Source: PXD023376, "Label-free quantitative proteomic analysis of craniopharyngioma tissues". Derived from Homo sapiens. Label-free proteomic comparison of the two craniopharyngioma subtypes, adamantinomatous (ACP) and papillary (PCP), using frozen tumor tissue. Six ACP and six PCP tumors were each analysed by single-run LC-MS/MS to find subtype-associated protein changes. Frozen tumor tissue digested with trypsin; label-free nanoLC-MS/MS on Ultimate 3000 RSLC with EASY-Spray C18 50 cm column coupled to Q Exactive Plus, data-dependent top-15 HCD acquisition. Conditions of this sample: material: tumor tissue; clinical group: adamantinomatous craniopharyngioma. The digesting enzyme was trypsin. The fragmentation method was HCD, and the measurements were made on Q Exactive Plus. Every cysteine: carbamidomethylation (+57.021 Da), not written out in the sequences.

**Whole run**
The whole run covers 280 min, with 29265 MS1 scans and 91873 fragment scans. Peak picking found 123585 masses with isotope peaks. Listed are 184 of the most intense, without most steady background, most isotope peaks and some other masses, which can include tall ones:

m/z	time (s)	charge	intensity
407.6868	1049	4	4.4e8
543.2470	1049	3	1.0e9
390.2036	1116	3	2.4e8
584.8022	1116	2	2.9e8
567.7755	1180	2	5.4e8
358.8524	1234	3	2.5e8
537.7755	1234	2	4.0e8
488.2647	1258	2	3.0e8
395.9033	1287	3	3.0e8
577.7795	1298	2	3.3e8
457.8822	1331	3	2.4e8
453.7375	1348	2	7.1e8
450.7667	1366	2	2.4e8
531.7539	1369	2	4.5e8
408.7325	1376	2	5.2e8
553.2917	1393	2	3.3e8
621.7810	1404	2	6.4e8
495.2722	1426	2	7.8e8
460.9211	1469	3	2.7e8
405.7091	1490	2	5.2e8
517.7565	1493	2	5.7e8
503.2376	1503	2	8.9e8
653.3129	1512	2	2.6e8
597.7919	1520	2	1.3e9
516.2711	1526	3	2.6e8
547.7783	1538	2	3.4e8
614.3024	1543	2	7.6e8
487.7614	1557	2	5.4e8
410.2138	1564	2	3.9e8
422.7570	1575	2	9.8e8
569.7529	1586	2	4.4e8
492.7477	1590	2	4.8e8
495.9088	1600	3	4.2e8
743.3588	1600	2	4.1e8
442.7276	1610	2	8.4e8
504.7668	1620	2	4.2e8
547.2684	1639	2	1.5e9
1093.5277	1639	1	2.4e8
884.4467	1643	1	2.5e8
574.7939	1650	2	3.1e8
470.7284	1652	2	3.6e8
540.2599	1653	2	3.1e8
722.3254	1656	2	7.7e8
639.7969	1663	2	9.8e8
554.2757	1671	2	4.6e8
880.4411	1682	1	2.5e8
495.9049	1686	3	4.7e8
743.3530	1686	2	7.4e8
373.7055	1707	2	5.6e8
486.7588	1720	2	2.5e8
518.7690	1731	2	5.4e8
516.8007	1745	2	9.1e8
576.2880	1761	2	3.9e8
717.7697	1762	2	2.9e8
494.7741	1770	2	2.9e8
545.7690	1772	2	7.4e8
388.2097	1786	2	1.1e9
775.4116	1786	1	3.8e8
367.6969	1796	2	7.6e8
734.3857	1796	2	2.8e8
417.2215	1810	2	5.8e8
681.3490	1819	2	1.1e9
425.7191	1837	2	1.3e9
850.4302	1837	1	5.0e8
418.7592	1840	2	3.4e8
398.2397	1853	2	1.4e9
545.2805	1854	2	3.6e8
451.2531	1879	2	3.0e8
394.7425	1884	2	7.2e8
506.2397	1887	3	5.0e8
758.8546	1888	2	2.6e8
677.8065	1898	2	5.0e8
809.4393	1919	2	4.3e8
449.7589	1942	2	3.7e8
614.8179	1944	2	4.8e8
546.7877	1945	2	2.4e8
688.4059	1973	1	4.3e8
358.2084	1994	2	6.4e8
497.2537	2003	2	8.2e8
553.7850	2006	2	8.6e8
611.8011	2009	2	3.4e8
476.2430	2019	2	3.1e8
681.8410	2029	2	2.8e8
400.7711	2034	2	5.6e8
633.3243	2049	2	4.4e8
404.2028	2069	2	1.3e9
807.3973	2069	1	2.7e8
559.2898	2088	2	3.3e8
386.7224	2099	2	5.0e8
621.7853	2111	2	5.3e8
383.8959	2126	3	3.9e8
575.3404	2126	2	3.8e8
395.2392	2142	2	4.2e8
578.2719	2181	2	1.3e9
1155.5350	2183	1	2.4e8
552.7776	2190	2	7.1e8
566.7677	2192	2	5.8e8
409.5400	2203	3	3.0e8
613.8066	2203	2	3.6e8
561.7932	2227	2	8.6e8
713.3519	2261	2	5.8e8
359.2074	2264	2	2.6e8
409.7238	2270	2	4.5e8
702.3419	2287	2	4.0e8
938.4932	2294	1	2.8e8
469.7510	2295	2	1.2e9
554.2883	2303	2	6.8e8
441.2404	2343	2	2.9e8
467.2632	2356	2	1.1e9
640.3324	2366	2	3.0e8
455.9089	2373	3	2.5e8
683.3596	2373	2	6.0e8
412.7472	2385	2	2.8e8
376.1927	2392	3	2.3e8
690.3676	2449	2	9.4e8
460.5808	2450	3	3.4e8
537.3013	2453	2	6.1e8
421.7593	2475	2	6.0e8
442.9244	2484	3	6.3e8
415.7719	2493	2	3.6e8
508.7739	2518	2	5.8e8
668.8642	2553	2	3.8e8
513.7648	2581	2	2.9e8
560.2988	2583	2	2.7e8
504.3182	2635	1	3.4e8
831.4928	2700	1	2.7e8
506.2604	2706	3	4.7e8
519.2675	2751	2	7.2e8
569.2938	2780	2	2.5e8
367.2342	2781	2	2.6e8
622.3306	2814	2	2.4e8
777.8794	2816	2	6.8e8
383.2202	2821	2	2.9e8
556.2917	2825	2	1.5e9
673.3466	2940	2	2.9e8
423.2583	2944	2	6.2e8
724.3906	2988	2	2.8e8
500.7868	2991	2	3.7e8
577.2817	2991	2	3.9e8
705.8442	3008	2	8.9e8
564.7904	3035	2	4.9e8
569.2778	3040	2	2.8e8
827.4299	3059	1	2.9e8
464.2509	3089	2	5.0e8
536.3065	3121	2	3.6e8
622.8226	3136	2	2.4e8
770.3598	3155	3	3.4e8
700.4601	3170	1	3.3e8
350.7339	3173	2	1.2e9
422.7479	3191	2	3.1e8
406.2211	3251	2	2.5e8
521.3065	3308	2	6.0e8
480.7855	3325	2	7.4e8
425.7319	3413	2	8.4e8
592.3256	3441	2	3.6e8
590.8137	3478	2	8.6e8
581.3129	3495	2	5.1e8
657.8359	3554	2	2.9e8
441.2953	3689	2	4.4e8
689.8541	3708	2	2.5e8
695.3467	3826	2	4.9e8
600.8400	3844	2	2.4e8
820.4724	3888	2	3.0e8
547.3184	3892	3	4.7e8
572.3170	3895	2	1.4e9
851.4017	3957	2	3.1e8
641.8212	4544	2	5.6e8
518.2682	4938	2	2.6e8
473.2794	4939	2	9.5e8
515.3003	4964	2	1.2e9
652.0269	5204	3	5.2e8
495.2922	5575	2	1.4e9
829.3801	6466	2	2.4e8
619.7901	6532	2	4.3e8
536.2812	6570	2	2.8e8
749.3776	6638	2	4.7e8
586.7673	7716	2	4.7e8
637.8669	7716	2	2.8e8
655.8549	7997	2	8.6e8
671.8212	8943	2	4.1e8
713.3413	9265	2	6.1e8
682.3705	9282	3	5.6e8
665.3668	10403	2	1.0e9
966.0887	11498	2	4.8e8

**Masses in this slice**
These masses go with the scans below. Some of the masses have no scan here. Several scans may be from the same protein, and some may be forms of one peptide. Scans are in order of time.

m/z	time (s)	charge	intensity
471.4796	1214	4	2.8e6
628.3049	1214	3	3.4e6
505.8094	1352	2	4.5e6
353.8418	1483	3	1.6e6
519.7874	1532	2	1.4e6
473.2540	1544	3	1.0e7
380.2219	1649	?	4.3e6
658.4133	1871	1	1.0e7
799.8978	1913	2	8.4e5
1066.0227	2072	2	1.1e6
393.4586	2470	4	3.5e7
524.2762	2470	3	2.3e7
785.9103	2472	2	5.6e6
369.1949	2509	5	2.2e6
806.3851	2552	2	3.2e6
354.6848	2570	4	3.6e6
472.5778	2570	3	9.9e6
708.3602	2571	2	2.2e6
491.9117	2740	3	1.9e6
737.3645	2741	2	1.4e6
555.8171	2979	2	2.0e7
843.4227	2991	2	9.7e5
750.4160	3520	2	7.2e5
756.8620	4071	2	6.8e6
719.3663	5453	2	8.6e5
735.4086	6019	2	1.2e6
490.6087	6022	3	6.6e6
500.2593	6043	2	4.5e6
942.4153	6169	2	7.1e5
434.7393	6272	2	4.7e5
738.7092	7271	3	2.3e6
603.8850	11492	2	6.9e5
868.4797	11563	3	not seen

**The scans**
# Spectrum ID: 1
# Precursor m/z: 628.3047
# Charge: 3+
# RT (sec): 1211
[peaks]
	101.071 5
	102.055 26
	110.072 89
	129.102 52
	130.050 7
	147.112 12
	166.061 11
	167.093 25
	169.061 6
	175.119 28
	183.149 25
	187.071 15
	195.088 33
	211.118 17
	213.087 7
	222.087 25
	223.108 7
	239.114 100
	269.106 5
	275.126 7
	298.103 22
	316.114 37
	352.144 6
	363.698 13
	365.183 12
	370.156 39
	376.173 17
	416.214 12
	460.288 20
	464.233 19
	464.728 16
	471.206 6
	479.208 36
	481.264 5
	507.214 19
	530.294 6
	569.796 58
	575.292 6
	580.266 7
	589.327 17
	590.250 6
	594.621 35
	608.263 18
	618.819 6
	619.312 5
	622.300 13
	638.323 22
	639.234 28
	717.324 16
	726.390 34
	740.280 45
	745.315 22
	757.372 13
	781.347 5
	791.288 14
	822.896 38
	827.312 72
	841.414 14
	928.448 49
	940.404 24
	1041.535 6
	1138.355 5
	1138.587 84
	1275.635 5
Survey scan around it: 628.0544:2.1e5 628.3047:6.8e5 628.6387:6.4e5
Ion assignments:
m/z 102.06: imm(E)
m/z 110.07: imm(H)
m/z 175.12: y1
m/z 211.12: a2
m/z 239.11: b2
m/z 269.11: internal HM
m/z 275.13: internal HH
m/z 352.14: b3-H2O
m/z 363.70: y6²⁺
m/z 370.16: b3
m/z 376.17: internal THH
m/z 460.29: y4
m/z 464.73: y8²⁺
m/z 471.21: b4
m/z 507.21: internal HMTH
m/z 569.80: y10²⁺
m/z 580.27: a5
m/z 589.33: y5
m/z 590.25: b5-H2O
m/z 594.62: y15³⁺
m/z 608.26: b5
m/z 622.30: precursor-H2O³⁺
m/z 638.32: y11²⁺
m/z 717.32: a6
m/z 726.39: y6
m/z 745.32: b6
m/z 757.37: y13²⁺
m/z 822.90: y14²⁺
m/z 841.41: y7
m/z 928.45: y8
m/z 1041.54: y9
m/z 1138.59: y10
m/z 1275.64: y11
Possible peptides:
1) THMTHHPISDHEATLR [near certain]
Source protein: HLA class I histocompatibility antigen, A alpha chain (HLA-A, P04439) (or a close relative)

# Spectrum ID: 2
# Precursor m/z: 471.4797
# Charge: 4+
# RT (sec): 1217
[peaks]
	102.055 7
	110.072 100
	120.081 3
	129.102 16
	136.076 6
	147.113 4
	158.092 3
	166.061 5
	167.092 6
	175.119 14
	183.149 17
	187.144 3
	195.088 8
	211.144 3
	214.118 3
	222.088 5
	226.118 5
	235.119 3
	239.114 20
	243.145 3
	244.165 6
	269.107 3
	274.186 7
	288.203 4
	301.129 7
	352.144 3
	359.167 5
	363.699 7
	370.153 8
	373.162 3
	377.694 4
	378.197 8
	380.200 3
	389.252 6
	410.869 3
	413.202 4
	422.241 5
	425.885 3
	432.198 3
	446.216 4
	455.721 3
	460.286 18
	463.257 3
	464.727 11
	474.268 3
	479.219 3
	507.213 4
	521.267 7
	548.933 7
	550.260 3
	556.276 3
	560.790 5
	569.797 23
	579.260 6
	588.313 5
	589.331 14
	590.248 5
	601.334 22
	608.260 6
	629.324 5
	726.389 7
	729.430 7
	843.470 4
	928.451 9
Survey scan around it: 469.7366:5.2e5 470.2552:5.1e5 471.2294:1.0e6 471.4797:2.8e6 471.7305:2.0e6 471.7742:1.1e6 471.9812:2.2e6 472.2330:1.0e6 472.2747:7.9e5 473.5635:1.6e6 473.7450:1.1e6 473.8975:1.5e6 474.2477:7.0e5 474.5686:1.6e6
Same neutral mass as scan 1, in a different charge state and at about the same time. The peaks in common include that scan's y1, y4, y5, y6, y6²⁺, y8, y8²⁺ and y10²⁺.
Ion assignments:
m/z 102.06: imm(E)
m/z 110.07: imm(H)
m/z 158.09: y1-NH3
m/z 175.12: y1
m/z 183.15: internal PI-CO
m/z 211.14: internal PI
m/z 235.12: internal HP
m/z 239.11: b2
m/z 269.11: internal HM
m/z 288.20: y2
m/z 352.14: b3-H2O
m/z 363.70: y6²⁺
m/z 370.15: b3
m/z 373.16: b6²⁺
m/z 380.20: y10³⁺
m/z 389.25: y3
m/z 413.20: internal PISD
m/z 425.89: y11³⁺
m/z 432.20: b11³⁺
m/z 446.22: y15⁴⁺
m/z 455.72: y8-H2O²⁺
m/z 460.29: y4
m/z 464.73: y8²⁺
m/z 507.21: internal HMTH
m/z 521.27: y9²⁺
m/z 548.93: y14³⁺
m/z 550.26: internal PISDH
m/z 560.79: y10-H2O²⁺
m/z 569.80: y10²⁺
m/z 579.26: b10²⁺
m/z 589.33: y5
m/z 590.25: b5-H2O
m/z 608.26: b5
m/z 629.32: y11-H2O²⁺
m/z 726.39: y6
m/z 928.45: y8
Possible peptides:
1) THMTHHPISDHEATLR [near certain]
Source protein: HLA class I histocompatibility antigen, A alpha chain (HLA-A, P04439) (or a close relative)

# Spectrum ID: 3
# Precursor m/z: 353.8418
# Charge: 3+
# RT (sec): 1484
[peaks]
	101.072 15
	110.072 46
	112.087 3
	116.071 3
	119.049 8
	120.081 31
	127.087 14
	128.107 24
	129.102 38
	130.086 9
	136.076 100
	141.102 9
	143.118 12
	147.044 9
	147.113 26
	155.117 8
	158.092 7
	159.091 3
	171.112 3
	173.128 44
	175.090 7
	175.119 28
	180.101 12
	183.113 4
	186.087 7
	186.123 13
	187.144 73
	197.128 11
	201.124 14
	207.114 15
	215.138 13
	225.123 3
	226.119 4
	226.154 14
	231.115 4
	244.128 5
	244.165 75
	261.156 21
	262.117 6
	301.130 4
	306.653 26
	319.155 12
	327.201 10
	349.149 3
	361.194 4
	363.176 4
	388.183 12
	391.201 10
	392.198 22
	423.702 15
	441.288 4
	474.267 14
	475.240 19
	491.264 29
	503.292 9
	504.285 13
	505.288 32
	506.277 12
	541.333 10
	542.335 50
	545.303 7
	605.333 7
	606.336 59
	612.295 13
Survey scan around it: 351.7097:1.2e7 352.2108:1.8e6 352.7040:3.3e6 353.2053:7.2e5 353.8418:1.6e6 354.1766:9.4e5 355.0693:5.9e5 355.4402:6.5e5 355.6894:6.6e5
Ion assignments:
m/z 110.07: imm(H)
m/z 112.09: imm(R-NH3)
m/z 136.08: imm(Y)
m/z 158.09: y1-NH3
m/z 159.09: imm(W)
m/z 175.12: y1
m/z 186.12: a2
m/z 306.65: y4²⁺
m/z 361.19: y2
m/z 388.18: y5²⁺
m/z 423.70: y6²⁺
m/z 475.24: y3
m/z 612.30: y4
Possible peptides:
1) NVAYHNWR [near certain]
Source protein: cGMP-specific 3',5'-cyclic phosphodiesterase (PDE5A, O76074)

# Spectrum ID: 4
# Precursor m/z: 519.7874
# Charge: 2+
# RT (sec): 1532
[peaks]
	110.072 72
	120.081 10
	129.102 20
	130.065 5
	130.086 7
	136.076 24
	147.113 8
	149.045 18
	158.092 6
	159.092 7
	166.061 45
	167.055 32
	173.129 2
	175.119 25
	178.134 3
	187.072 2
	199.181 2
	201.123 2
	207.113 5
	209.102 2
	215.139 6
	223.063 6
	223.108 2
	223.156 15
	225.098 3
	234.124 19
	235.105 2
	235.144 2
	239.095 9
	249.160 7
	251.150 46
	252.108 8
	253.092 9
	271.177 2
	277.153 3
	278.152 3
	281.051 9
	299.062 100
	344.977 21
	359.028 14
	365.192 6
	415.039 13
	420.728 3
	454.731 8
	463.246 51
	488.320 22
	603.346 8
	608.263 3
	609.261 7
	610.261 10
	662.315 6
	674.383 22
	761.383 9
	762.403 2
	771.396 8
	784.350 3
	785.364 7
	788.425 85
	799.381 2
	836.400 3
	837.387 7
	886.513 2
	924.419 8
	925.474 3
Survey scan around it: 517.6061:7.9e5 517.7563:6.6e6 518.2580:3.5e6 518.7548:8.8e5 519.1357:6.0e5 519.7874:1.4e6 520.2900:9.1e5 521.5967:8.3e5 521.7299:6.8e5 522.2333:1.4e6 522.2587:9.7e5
Ion assignments:
m/z 110.07: imm(H)
m/z 158.09: y1-NH3
m/z 173.13: internal VT-CO
m/z 175.12: y1
m/z 187.07: internal AD
m/z 201.12: internal VT
m/z 215.14: internal TL
m/z 223.16: a2
m/z 251.15: b2
m/z 252.11: internal HN
m/z 271.18: y2-NH3
m/z 365.19: b3
m/z 454.73: y8-NH3²⁺
m/z 463.25: y8²⁺
m/z 488.32: y4
m/z 603.35: y5
m/z 674.38: y6
m/z 771.40: y7-NH3
m/z 788.43: y7
Possible peptides:
1) IHNADVTLR [near certain]
Source protein: Developmentally-regulated GTP-binding protein 1 (DRG1, Q9Y295)

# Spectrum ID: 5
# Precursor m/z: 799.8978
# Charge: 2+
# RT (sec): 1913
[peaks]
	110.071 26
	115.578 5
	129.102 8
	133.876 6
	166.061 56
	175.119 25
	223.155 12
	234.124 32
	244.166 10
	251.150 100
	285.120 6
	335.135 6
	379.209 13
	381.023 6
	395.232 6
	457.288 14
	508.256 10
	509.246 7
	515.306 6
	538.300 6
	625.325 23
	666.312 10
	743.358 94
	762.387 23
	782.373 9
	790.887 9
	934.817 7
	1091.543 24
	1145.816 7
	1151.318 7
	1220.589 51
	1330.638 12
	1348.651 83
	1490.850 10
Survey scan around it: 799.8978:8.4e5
Ion assignments:
m/z 110.07: imm(H)
m/z 175.12: y1
m/z 223.16: a2
m/z 251.15: b2
m/z 379.21: b3
m/z 508.26: b4
m/z 538.30: y4
m/z 625.33: y5
m/z 666.31: y11-NH3²⁺
m/z 743.36: y12²⁺
m/z 762.39: y6
m/z 790.89: precursor-H2O²⁺
m/z 1091.54: y9
m/z 1220.59: y10
m/z 1330.64: y11-H2O
m/z 1348.65: y11
Possible peptides:
1) IHQESELHSYLSR [near certain]
Source protein: E3 ubiquitin-protein ligase CHIP (STUB1, Q9UNE7)

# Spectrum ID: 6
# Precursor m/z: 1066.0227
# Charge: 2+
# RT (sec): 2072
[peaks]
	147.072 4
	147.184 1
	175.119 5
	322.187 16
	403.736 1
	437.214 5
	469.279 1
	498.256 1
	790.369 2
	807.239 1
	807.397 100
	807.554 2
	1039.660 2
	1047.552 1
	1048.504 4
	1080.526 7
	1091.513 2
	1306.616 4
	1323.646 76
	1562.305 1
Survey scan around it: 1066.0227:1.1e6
Ion assignments:
m/z 175.12: y1
m/z 322.19: b3
m/z 807.40: b8
m/z 1048.50: b11
Possible peptides:
1) LHAAEGVEPGSQRWFFSGR [long shot]

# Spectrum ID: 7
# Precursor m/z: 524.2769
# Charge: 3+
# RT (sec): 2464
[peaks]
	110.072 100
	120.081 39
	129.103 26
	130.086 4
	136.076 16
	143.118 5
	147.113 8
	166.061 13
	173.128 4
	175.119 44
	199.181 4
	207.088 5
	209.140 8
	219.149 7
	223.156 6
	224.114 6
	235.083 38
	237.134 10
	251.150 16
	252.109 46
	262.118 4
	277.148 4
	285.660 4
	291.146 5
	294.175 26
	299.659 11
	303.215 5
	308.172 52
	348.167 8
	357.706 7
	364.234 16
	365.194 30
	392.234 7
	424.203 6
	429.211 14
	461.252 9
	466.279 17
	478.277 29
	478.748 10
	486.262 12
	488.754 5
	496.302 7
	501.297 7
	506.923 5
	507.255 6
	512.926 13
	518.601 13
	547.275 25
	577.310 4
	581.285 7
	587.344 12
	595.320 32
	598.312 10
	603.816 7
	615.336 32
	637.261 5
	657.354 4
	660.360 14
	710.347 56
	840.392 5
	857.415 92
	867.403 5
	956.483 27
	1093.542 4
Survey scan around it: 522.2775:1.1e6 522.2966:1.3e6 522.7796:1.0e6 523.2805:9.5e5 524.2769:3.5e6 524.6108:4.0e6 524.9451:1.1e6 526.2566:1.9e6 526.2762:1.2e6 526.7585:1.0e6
Ion assignments:
m/z 110.07: imm(H)
m/z 120.08: imm(F)
m/z 136.08: imm(Y)
m/z 175.12: y1
m/z 209.14: internal HV-CO
m/z 223.16: internal HL-CO
m/z 224.11: a2
m/z 235.08: b2-NH3
m/z 237.13: internal HV
m/z 251.15: internal HL
m/z 252.11: b2
m/z 299.66: b5-NH3²⁺
m/z 303.22: y2
m/z 308.17: b5²⁺
m/z 348.17: b3-NH3
m/z 357.71: b6²⁺
m/z 364.23: internal HLL
m/z 365.19: b3
m/z 429.21: y6²⁺
m/z 461.25: b4-NH3
m/z 466.28: y3
m/z 478.28: b4
m/z 478.75: y7²⁺
m/z 486.26: y11³⁺
m/z 488.75: b8²⁺
m/z 501.30: internal HLLH
m/z 518.60: precursor-NH3³⁺
m/z 547.28: y8²⁺
m/z 577.31: y4-H2O
m/z 587.34: a5
m/z 595.32: y4
m/z 598.31: b5-NH3
m/z 603.82: y9²⁺
m/z 615.34: b5
m/z 660.36: y10²⁺
m/z 710.35: y5
m/z 840.39: y6-NH3
m/z 857.42: y6
m/z 956.48: y7
m/z 1093.54: y8
Possible peptides:
1) NHLLHVFDEYKR [near certain]
Source protein: Annexin A4 (ANXA4, P09525)

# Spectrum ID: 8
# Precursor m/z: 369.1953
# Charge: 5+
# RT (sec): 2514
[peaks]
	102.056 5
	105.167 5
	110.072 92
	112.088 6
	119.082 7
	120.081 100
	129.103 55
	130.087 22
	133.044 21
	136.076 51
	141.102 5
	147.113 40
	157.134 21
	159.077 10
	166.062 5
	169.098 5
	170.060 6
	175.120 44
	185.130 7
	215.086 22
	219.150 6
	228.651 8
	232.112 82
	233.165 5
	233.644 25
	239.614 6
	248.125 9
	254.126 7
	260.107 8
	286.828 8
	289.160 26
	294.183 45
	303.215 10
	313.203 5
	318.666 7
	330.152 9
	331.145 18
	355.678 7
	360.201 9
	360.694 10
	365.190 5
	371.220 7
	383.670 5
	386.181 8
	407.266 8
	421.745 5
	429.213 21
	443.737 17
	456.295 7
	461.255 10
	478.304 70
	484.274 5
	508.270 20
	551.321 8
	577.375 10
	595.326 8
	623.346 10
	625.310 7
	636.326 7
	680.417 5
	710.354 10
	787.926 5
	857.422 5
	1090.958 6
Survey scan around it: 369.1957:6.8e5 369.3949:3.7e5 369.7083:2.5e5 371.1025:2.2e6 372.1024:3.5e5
Relative to scan 7, this peptide measures about 271.13 Da heavier. Shared peaks include that scan's y1, y2, y4, y5, y6 and y6²⁺. Moved by the same mass, divided by the ion's charge: that scan's b3 to 636.33 (b5 here), b5²⁺ to 443.74 (b7²⁺ here).
Ion assignments:
m/z 102.06: imm(E)
m/z 110.07: imm(H)
m/z 112.09: imm(R-NH3)
m/z 120.08: imm(F)
m/z 136.08: imm(Y)
m/z 175.12: y1
m/z 233.64: y3²⁺
m/z 254.13: b2-NH3
m/z 289.16: y4-H2O²⁺
m/z 303.22: y2
m/z 318.67: b5²⁺
m/z 355.68: y5²⁺
m/z 365.19: y8³⁺
m/z 386.18: b3
m/z 429.21: y6²⁺
m/z 443.74: b7²⁺
m/z 484.27: b8-H2O²⁺
m/z 595.33: y4
m/z 636.33: b5
m/z 710.35: y5
m/z 857.42: y6
Possible peptides:
1) NRN[Deamidated]HLLHVFDEYKR [toss-up]
2) N[Deamidated]RNHLLHVFDEYKR [long shot]
3) NR[Deamidated]NHLLHVFDEYKR [long shot]
Source protein: Annexin A4 (ANXA4, P09525)

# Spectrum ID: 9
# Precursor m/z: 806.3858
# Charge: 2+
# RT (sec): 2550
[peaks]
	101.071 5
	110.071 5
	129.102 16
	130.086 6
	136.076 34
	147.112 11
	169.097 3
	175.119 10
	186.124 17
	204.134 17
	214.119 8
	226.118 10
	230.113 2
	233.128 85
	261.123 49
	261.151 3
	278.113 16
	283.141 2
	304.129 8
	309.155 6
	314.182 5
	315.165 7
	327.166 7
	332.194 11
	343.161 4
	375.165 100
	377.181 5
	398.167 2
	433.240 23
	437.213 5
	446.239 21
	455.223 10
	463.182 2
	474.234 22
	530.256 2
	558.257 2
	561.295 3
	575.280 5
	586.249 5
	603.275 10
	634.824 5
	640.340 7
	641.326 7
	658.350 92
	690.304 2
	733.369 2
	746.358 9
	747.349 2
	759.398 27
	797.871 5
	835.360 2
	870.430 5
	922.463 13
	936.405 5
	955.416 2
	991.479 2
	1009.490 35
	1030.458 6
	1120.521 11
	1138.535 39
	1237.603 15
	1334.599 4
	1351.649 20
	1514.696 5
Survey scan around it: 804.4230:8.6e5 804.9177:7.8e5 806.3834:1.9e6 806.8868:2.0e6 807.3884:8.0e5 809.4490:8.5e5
Ion assignments:
m/z 101.07: imm(Q)
m/z 129.10: y1-H2O
m/z 130.09: y1-NH3
m/z 136.08: imm(Y)
m/z 147.11: y1
m/z 186.12: y2-H2O
m/z 204.13: y2
m/z 214.12: internal NV
m/z 226.12: internal PQ
m/z 230.11: internal QT
m/z 233.13: a2
m/z 261.12: b2
m/z 278.11: internal YN
m/z 309.16: internal TPQ-H2O
m/z 314.18: y3-H2O
m/z 315.17: y3-NH3
m/z 327.17: internal TPQ
m/z 332.19: y3
m/z 343.16: internal NVE
m/z 375.17: b3
m/z 377.18: internal YNV
m/z 433.24: y4
m/z 446.24: a4
m/z 455.22: internal PQTQ
m/z 474.23: b4
m/z 561.30: y5
m/z 575.28: a5
m/z 586.25: b5-NH3
m/z 603.28: b5
m/z 640.34: y6-H2O
m/z 641.33: y6-NH3
m/z 658.35: y6
m/z 690.30: b6
m/z 759.40: y7
m/z 797.87: precursor-NH3²⁺
m/z 835.36: b7-H2O
m/z 922.46: y8
m/z 936.41: b8-H2O
m/z 991.48: y9-H2O
m/z 1009.49: y9
m/z 1120.52: y10-H2O
m/z 1138.54: y10
m/z 1237.60: y11
m/z 1351.65: y12
m/z 1514.70: y13
Possible peptides:
1) PYNVESYTPQTQGK [near certain]
Source protein: Complement component C8 beta chain (C8B, P07358)

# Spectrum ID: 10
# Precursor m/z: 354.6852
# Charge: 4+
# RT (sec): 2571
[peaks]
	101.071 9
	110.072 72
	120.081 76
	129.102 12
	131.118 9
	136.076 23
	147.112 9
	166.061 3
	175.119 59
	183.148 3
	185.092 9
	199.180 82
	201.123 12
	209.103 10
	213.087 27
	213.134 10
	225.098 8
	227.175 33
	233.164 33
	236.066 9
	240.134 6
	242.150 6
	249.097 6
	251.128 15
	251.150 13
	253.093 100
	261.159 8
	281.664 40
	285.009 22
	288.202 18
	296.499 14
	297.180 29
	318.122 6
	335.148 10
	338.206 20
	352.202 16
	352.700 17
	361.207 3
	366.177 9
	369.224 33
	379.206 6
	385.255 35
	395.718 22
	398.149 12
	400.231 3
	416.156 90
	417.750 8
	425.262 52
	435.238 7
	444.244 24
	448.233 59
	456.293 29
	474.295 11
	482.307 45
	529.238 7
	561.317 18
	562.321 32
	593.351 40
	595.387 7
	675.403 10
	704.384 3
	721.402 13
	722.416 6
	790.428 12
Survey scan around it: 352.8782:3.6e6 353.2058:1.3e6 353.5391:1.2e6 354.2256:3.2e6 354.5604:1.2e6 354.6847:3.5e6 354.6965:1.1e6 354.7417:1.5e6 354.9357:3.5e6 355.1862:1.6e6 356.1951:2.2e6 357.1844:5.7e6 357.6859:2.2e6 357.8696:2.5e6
Ion assignments:
m/z 110.07: imm(H)
m/z 136.08: imm(Y)
m/z 175.12: y1
m/z 185.09: internal PD-CO
m/z 213.09: internal PD
m/z 213.13: y3²⁺
m/z 225.10: a2
m/z 251.15: internal LH
m/z 253.09: b2
m/z 281.66: y4²⁺
m/z 288.20: y2
m/z 296.50: y7³⁺
m/z 338.21: y5²⁺
m/z 366.18: internal DLH
m/z 395.72: y6²⁺
m/z 398.15: b3-H2O
m/z 416.16: b3
m/z 425.26: y3
m/z 435.24: y7-H2O²⁺
m/z 444.24: y7²⁺
m/z 529.24: b4
m/z 562.32: y4
m/z 675.40: y5
m/z 790.43: y6
Possible peptides:
1) DHYLPDLHHLR [near certain]
Source protein: Laminin subunit alpha-5 (LAMA5, O15230)

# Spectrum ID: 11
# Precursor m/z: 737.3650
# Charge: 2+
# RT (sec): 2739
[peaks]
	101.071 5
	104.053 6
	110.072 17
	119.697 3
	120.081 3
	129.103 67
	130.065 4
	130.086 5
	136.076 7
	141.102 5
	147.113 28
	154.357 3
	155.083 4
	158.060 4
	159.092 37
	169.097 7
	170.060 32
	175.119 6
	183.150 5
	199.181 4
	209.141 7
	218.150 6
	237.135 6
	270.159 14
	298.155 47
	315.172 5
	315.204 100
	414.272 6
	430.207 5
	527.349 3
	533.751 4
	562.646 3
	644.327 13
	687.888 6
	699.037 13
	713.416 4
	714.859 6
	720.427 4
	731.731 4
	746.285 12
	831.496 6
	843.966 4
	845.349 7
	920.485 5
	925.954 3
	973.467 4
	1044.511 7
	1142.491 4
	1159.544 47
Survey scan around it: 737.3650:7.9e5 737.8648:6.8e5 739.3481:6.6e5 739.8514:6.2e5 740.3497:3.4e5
Ion assignments:
m/z 129.10: y1-H2O
m/z 130.09: y1-NH3
m/z 141.10: internal PA-CO
m/z 147.11: y1
m/z 159.09: imm(W)
m/z 169.10: internal PA
m/z 218.15: y2
m/z 298.16: b2-NH3
m/z 315.20: y3
m/z 414.27: y4
m/z 430.21: b3
m/z 527.35: y5
m/z 644.33: y12²⁺
m/z 713.42: y7
m/z 1044.51: y10
m/z 1142.49: b10-NH3
m/z 1159.54: b10
Possible peptides:
1) WKN[Deamidated]SDEADLVPAK [near certain]
Source protein: Chromobox protein homolog 1 (CBX1, P83916)

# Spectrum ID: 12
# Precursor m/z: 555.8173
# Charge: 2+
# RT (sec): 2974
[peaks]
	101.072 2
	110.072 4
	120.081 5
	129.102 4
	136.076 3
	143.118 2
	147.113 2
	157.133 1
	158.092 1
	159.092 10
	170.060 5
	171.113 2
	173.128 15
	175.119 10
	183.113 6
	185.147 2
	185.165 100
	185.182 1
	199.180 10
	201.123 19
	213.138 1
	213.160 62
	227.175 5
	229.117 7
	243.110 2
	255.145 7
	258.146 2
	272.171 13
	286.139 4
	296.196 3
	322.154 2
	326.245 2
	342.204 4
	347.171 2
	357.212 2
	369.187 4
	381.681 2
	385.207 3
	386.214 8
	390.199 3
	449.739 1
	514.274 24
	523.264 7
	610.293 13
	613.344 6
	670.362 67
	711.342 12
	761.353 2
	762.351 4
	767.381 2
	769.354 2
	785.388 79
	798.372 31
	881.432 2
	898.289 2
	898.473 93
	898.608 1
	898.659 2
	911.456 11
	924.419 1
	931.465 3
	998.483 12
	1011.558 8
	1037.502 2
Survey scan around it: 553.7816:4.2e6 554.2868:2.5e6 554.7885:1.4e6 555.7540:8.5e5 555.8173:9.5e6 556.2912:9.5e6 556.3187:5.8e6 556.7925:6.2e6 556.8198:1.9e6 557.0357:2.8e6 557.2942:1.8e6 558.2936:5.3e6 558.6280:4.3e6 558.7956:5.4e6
Ion assignments:
m/z 101.07: imm(Q)
m/z 158.09: y1-NH3
m/z 175.12: y1
m/z 185.17: a2
m/z 199.18: internal LL-CO
m/z 213.16: b2
m/z 227.18: internal LL
m/z 229.12: internal LD
m/z 243.11: internal QN
m/z 255.15: y2-NH3
m/z 272.17: y2
m/z 286.14: internal LDG
m/z 326.25: b3
m/z 342.20: internal LLD
m/z 369.19: y3-NH3
m/z 385.21: internal LDGV
m/z 386.21: y3
m/z 449.74: y8²⁺
m/z 514.27: y4
m/z 613.34: y5
m/z 670.36: y6
m/z 767.38: y7-H2O
m/z 785.39: y7
m/z 898.47: y8
m/z 1011.56: y9
Possible peptides:
1) VLLDGVQNPR [near certain]
Source protein: Complement C3 (C3, P01024)
Probable co-eluting peptide: ISISTSGGSFR/2 at m/z 556.29, with b2 201.12, y5 523.26, y6 610.29, y7 711.34, y8 798.37, y9 911.46, y10 998.48

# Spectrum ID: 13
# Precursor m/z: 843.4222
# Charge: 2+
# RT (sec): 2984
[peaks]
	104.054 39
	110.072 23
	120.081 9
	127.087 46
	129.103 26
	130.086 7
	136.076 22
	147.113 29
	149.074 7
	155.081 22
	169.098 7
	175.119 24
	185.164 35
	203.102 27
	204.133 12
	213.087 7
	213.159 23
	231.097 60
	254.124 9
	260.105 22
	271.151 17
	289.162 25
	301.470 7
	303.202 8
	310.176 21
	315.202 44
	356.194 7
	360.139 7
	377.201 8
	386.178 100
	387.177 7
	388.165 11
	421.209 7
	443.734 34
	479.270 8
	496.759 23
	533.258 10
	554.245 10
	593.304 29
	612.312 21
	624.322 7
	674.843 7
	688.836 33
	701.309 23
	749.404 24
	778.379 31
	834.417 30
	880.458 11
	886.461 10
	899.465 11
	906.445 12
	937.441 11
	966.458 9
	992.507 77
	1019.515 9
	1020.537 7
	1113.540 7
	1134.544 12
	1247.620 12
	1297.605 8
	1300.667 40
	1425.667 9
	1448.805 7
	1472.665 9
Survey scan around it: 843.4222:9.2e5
Ion assignments:
m/z 110.07: imm(H)
m/z 120.08: imm(F)
m/z 129.10: y1-H2O
m/z 130.09: y1-NH3
m/z 136.08: imm(Y)
m/z 147.11: y1
m/z 254.12: b2-NH3
m/z 271.15: b2
m/z 310.18: y2
m/z 386.18: b3
m/z 421.21: y3-H2O
m/z 443.73: b7²⁺
m/z 554.25: y4
m/z 624.32: b10²⁺
m/z 688.84: b11²⁺
m/z 701.31: y5
m/z 749.40: b6
m/z 834.42: precursor-H2O²⁺
m/z 886.46: b7
m/z 937.44: y7
m/z 1247.62: b10
m/z 1300.67: y10
Possible peptides:
1) NRN[Deamidated]HLLHVFDEYK [near certain]
Source protein: Annexin A4 (ANXA4, P09525)

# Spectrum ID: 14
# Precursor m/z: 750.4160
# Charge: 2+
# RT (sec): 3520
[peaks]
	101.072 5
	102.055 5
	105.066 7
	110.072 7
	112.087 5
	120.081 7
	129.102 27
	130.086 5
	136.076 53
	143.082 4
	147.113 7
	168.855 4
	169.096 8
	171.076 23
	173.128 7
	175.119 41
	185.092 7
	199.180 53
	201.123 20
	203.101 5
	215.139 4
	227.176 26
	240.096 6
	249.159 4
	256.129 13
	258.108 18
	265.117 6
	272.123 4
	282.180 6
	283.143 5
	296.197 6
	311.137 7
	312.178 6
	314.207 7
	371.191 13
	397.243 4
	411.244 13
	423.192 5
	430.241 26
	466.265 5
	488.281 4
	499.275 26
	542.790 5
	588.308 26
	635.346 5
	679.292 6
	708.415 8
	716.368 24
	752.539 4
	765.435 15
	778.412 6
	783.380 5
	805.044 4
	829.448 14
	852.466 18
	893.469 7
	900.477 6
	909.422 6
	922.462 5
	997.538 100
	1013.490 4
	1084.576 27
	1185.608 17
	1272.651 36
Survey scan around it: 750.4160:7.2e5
Ion assignments: none made
Possible peptides: not identified

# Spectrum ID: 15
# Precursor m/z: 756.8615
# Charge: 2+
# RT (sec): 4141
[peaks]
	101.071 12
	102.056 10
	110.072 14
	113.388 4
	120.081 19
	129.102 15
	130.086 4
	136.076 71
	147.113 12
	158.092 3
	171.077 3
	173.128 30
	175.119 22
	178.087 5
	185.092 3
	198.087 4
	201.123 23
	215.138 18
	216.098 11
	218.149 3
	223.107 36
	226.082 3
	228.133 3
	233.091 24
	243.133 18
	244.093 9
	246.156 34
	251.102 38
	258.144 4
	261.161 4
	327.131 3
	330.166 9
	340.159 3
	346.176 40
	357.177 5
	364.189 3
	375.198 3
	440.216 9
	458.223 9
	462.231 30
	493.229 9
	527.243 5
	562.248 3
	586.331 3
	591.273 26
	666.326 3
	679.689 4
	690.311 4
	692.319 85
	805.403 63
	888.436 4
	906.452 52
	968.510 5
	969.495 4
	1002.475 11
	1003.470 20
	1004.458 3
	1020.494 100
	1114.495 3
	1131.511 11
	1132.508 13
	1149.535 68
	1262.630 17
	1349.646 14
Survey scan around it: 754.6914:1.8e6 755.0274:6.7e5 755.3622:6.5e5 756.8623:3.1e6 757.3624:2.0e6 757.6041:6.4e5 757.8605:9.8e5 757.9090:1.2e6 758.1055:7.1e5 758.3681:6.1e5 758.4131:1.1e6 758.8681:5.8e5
Ion assignments:
m/z 102.06: imm(E)
m/z 136.08: imm(Y)
m/z 158.09: y1-NH3
m/z 173.13: internal SL-CO
m/z 175.12: y1
m/z 198.09: internal NT-H2O
m/z 201.12: internal SL
m/z 215.14: internal TL
m/z 216.10: internal NT
m/z 223.11: a2
m/z 226.08: internal EN-H2O
m/z 233.09: b2-H2O
m/z 243.13: internal LE
m/z 244.09: internal EN
m/z 246.16: y2
m/z 251.10: b2
m/z 330.17: internal SLE
m/z 346.18: b3-H2O
m/z 357.18: internal LEN
m/z 364.19: b3
m/z 375.20: y3
m/z 458.22: internal LENT
m/z 462.23: y4
m/z 493.23: b4
m/z 591.27: y5
m/z 666.33: y12-H2O²⁺
m/z 690.31: b6-H2O
m/z 692.32: y6
m/z 805.40: y7
m/z 888.44: y8-H2O
m/z 906.45: y8
m/z 1002.48: y9-H2O
m/z 1003.47: y9-NH3
m/z 1020.49: y9
m/z 1132.51: y10-NH3
m/z 1149.54: y10
m/z 1262.63: y11
m/z 1349.65: y12
Possible peptides:
1) YSLENTLTESEAR [near certain]
Source protein: Keratin, type I cuticular Ha3-II (KRT33B, Q14525) (or a close relative)

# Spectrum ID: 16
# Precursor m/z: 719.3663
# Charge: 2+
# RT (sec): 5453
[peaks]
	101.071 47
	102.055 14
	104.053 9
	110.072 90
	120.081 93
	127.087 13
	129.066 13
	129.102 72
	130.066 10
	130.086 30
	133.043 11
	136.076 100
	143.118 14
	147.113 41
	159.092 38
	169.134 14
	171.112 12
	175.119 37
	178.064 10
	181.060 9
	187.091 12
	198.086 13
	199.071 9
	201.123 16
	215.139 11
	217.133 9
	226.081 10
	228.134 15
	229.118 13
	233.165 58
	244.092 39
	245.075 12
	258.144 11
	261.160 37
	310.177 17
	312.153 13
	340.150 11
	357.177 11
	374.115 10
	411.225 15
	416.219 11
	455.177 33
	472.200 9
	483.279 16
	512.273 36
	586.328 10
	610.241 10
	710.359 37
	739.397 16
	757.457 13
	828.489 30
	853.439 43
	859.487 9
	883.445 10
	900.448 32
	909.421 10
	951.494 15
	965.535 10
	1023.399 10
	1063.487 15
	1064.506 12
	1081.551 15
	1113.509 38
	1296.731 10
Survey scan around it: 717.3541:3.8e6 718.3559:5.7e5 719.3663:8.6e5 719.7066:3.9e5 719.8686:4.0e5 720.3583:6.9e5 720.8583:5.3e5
Ion assignments:
m/z 101.07: a1
m/z 129.10: y1-H2O
m/z 130.09: y1-NH3
m/z 136.08: imm(Y)
m/z 147.11: y1
m/z 226.08: b2-H2O
m/z 244.09: b2
m/z 310.18: y2
m/z 340.15: b3-NH3
m/z 357.18: b3
m/z 411.23: y3
m/z 455.18: b4-NH3
m/z 472.20: b4
m/z 512.27: y4
m/z 710.36: precursor-H2O²⁺
m/z 739.40: y6
m/z 853.44: y7
m/z 909.42: b8-NH3
m/z 1081.55: y9
Possible peptides:
1) QDLDINNITTYK [near certain]
Source protein: Calbindin (CALB1, P05937)

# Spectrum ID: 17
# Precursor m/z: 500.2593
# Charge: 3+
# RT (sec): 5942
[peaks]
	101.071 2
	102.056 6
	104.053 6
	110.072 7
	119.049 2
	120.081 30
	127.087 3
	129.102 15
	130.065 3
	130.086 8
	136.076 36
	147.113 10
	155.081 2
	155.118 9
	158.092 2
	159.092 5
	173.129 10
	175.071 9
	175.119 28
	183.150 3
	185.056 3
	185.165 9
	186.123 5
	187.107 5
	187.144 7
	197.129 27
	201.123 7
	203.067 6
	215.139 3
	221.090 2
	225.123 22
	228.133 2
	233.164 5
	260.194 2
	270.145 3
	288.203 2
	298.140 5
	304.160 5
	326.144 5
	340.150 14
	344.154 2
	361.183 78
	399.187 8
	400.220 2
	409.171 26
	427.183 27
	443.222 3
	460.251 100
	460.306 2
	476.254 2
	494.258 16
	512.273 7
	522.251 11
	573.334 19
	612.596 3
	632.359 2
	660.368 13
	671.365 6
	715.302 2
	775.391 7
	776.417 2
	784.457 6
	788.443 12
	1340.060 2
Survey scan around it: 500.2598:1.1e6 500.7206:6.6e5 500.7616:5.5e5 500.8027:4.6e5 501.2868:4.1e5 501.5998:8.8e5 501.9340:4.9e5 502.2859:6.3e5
Ion assignments: none made
Possible peptides: no peptide assigned

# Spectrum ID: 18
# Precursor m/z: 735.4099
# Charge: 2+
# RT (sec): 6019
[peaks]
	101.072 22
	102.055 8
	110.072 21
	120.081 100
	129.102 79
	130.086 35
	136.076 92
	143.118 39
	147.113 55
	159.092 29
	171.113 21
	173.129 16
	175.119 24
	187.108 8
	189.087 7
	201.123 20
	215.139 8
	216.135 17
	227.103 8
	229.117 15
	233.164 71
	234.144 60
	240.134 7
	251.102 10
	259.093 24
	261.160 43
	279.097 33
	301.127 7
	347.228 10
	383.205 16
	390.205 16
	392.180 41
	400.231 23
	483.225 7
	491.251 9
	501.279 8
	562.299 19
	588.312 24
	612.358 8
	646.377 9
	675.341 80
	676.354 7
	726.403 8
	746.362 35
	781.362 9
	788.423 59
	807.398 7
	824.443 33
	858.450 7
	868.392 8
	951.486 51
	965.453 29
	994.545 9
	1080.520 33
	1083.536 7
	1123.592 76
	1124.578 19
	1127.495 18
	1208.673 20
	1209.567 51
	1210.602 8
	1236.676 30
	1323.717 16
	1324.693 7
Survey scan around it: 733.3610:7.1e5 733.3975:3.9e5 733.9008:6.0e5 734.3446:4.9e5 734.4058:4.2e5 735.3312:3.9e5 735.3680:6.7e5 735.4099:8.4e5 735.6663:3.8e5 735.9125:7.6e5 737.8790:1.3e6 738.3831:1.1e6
Ion assignments:
m/z 102.06: imm(E)
m/z 129.10: y1-H2O
m/z 130.09: y1-NH3
m/z 143.12: a2
m/z 147.11: y1
m/z 159.09: imm(W)
m/z 171.11: b2
m/z 216.14: y2-H2O
m/z 234.14: y2
m/z 347.23: y3
m/z 562.30: b10²⁺
m/z 612.36: b5
m/z 646.38: y6
m/z 726.40: precursor-H2O²⁺
m/z 824.44: b7
m/z 858.45: y8
m/z 994.55: b9
m/z 1123.59: b10
m/z 1208.67: a11
m/z 1236.68: b11
m/z 1323.72: b12
Possible peptides:
1) LGWVRPDLGELSK [near certain]
Source protein: NADH dehydrogenase [ubiquinone] 1 alpha subcomplex subunit 8 (NDUFA8, P51970)
Probable co-eluting peptide: FLEEYLSSTPQR/2 at m/z 735.37, with y1 175.12, b2 261.16, b3 390.21, y3 400.23, y4 501.28, y5 588.31, y6 675.34, y7 788.42, y8 951.49, y10 1209.57

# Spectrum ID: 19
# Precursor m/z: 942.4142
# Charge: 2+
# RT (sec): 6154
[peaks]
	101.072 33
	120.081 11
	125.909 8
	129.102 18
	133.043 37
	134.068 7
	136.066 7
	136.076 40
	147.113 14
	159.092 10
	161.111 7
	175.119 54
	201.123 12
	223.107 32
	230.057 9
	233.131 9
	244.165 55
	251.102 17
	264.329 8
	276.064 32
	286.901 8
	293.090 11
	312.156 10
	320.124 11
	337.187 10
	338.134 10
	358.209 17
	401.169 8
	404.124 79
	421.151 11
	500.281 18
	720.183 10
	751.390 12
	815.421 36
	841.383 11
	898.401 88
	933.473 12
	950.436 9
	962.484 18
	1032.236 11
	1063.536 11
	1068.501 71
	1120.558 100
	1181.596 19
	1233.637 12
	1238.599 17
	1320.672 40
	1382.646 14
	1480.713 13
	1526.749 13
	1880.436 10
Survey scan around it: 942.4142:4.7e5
Ion assignments:
m/z 101.07: imm(Q)
m/z 120.08: imm(F)
m/z 129.10: y1-H2O
m/z 133.04: a1
m/z 147.11: y1
m/z 201.12: internal SL
m/z 244.17: y2
m/z 276.06: b2
m/z 358.21: y3
m/z 404.12: b3
m/z 500.28: y5
m/z 815.42: y8
m/z 962.48: y9
m/z 1063.54: y10
m/z 1120.56: y11
m/z 1233.64: y12
m/z 1320.67: y13
m/z 1480.71: y14
Possible peptides:
1) CDQCSLGTFSLDAANPK [near certain]
Source protein: Laminin subunit alpha-5 (LAMA5, O15230)

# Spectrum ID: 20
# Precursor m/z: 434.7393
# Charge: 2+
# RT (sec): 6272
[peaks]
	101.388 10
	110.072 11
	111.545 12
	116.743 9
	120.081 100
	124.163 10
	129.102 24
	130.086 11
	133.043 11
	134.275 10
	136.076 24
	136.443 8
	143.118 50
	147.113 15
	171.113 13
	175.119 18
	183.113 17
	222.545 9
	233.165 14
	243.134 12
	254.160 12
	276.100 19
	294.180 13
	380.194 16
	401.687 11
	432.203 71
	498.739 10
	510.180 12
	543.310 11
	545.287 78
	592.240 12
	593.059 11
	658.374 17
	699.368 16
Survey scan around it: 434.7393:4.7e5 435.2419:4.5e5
Ion assignments: none made
Possible peptides: no reliable match

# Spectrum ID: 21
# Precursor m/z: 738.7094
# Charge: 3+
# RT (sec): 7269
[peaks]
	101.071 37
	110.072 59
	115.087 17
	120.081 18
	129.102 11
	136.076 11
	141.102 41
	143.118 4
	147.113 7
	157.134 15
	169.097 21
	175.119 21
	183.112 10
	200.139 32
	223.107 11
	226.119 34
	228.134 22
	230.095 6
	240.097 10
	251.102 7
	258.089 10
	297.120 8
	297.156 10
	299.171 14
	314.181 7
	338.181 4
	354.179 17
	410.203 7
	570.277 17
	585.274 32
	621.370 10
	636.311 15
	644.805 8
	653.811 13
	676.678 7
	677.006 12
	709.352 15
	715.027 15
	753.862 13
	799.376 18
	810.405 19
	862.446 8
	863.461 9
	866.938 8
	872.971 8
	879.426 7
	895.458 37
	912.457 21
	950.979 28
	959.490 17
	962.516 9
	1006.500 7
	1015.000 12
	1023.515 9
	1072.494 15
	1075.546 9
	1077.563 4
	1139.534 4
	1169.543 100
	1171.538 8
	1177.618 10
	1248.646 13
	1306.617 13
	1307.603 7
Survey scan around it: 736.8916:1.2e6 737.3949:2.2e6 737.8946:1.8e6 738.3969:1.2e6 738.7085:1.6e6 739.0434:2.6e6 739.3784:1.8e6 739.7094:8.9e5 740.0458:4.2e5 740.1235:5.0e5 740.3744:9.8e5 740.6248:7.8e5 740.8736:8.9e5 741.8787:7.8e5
Ion assignments:
m/z 101.07: imm(Q)
m/z 110.07: imm(H)
m/z 136.08: imm(Y)
m/z 141.10: a2
m/z 169.10: b2
m/z 175.12: y1
m/z 223.11: internal YS-CO
m/z 226.12: internal PQ
m/z 230.10: internal PC-CO
m/z 251.10: internal YS
m/z 258.09: internal PC
m/z 297.16: b3
m/z 299.17: internal QGL
m/z 338.18: internal SLH
m/z 354.18: internal PQQ
m/z 585.27: y9²⁺
m/z 636.31: y5
m/z 644.81: y10-H2O²⁺
m/z 653.81: y10²⁺
m/z 715.03: y18³⁺
m/z 753.86: y12²⁺
m/z 799.38: y6
m/z 810.41: y13²⁺
m/z 866.94: y14²⁺
m/z 895.46: y15²⁺
m/z 912.46: y7
m/z 950.98: y16-NH3²⁺
m/z 959.49: y16²⁺
m/z 1015.00: y17-NH3²⁺
m/z 1023.52: y17²⁺
m/z 1072.49: y8
m/z 1169.54: y9
m/z 1306.62: y10
Possible peptides:
1) APQQGLLSLHPCLYSTLCR [near certain]
Source protein: Laminin subunit alpha-5 (LAMA5, O15230)

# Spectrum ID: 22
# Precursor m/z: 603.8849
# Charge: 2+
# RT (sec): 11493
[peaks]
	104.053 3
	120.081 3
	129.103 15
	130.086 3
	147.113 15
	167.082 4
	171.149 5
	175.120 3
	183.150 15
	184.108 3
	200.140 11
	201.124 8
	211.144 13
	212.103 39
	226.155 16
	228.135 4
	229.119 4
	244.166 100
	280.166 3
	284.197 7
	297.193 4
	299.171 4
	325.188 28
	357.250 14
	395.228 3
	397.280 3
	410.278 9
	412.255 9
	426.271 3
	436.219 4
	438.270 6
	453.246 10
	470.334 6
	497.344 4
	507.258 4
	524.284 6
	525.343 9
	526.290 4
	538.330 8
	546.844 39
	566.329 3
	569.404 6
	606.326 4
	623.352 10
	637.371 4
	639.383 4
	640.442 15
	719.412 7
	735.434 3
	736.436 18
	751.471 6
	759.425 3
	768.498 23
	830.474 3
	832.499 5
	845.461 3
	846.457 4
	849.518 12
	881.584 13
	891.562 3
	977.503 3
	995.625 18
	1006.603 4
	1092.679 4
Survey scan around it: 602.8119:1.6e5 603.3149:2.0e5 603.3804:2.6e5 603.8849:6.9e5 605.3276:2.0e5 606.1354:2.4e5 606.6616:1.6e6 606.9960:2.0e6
Ion assignments:
m/z 129.10: y1-H2O
m/z 130.09: y1-NH3
m/z 147.11: y1
m/z 226.16: y2-H2O
m/z 244.17: y2
m/z 357.25: y3
m/z 832.50: b8-H2O
Possible peptides:
1) KGSLLHLTLPK [very likely]
Source protein: Ubiquitin carboxyl-terminal hydrolase 19 (USP19, O94966)

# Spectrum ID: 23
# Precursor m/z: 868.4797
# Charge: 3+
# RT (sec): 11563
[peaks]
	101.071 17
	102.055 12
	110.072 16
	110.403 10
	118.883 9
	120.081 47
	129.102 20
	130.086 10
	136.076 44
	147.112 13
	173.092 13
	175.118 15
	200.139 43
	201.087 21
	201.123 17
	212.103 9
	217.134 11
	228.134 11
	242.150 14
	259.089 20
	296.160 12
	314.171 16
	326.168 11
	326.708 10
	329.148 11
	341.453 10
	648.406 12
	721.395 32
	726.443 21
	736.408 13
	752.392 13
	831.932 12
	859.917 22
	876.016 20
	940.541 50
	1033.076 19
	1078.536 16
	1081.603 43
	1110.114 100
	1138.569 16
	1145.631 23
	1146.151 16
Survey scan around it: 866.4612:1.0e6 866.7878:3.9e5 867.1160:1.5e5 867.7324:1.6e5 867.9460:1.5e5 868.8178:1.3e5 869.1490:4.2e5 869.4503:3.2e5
Ion assignments:
m/z 101.07: imm(Q)
m/z 102.06: a1
m/z 120.08: imm(F)
m/z 173.09: a2
m/z 175.12: y1
m/z 201.09: b2
m/z 212.10: internal GPG
m/z 242.15: internal QL
m/z 296.16: b3-H2O
m/z 314.17: b3
m/z 726.44: y12²⁺
m/z 876.02: y15²⁺
m/z 940.54: y16²⁺
m/z 1033.08: y18²⁺
m/z 1081.60: y19²⁺
m/z 1110.11: y20²⁺
m/z 1145.63: y21²⁺
Possible peptides:
1) EALAGPGQELADRPPIAIFQLIQR [very likely]
Source protein: Cytochrome P450 2W1 (CYP2W1, Q8TAV3)

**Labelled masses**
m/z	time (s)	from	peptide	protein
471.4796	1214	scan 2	THMTHHPISDHEATLR	HLA-A (or a close relative)
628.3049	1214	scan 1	THMTHHPISDHEATLR	HLA-A (or a close relative)
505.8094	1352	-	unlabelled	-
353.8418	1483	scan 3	NVAYHNWR	PDE5A
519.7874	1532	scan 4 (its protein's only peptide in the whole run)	IHNADVTLR	DRG1 (rests on one peptide)
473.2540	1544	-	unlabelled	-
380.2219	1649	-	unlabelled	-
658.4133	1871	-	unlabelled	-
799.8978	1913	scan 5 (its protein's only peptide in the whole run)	IHQESELHSYLSR	STUB1 (rests on one peptide)
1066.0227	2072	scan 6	LHAAEGVEPGSQRWFFSGR (only a guess)	-
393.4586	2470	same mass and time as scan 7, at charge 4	NHLLHVFDEYKR	ANXA4
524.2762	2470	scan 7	NHLLHVFDEYKR	ANXA4
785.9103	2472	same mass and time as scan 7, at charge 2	NHLLHVFDEYKR	ANXA4
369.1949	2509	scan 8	NRN[Deamidated]HLLHVFDEYKR (site uncertain)	ANXA4
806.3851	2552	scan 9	PYNVESYTPQTQGK	C8B
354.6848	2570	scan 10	DHYLPDLHHLR	LAMA5
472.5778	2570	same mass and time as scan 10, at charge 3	DHYLPDLHHLR	LAMA5
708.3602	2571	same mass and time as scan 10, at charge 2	DHYLPDLHHLR	LAMA5
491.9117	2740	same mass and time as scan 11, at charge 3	WKN[Deamidated]SDEADLVPAK	CBX1
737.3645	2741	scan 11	WKN[Deamidated]SDEADLVPAK	CBX1
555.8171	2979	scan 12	VLLDGVQNPR	C3
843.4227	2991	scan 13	NRN[Deamidated]HLLHVFDEYK	ANXA4
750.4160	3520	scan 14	unlabelled	-
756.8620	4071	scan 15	YSLENTLTESEAR	KRT33B (or a close relative)
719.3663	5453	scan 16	QDLDINNITTYK	CALB1
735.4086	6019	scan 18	LGWVRPDLGELSK	NDUFA8
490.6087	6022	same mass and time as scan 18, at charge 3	LGWVRPDLGELSK	NDUFA8
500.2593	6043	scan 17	unlabelled	-
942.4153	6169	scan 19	CDQCSLGTFSLDAANPK	LAMA5
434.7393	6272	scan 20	unlabelled	-
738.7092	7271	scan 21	APQQGLLSLHPCLYSTLCR	LAMA5
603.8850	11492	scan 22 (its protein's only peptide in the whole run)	KGSLLHLTLPK	USP19 (rests on one peptide)
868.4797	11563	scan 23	EALAGPGQELADRPPIAIFQLIQR	CYP2W1

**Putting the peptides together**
- Scans 7, 8 and 13: 3 peptides of Annexin A4 (ANXA4, P09525). These scans cover residues 201-214 of its 319 residues.
- Scans 10, 19 and 21: 3 peptides of Laminin subunit alpha-5 (LAMA5, O15230). These scans cover residues 865-875, 1134-1152 and 1607-1623 of its 3695 residues.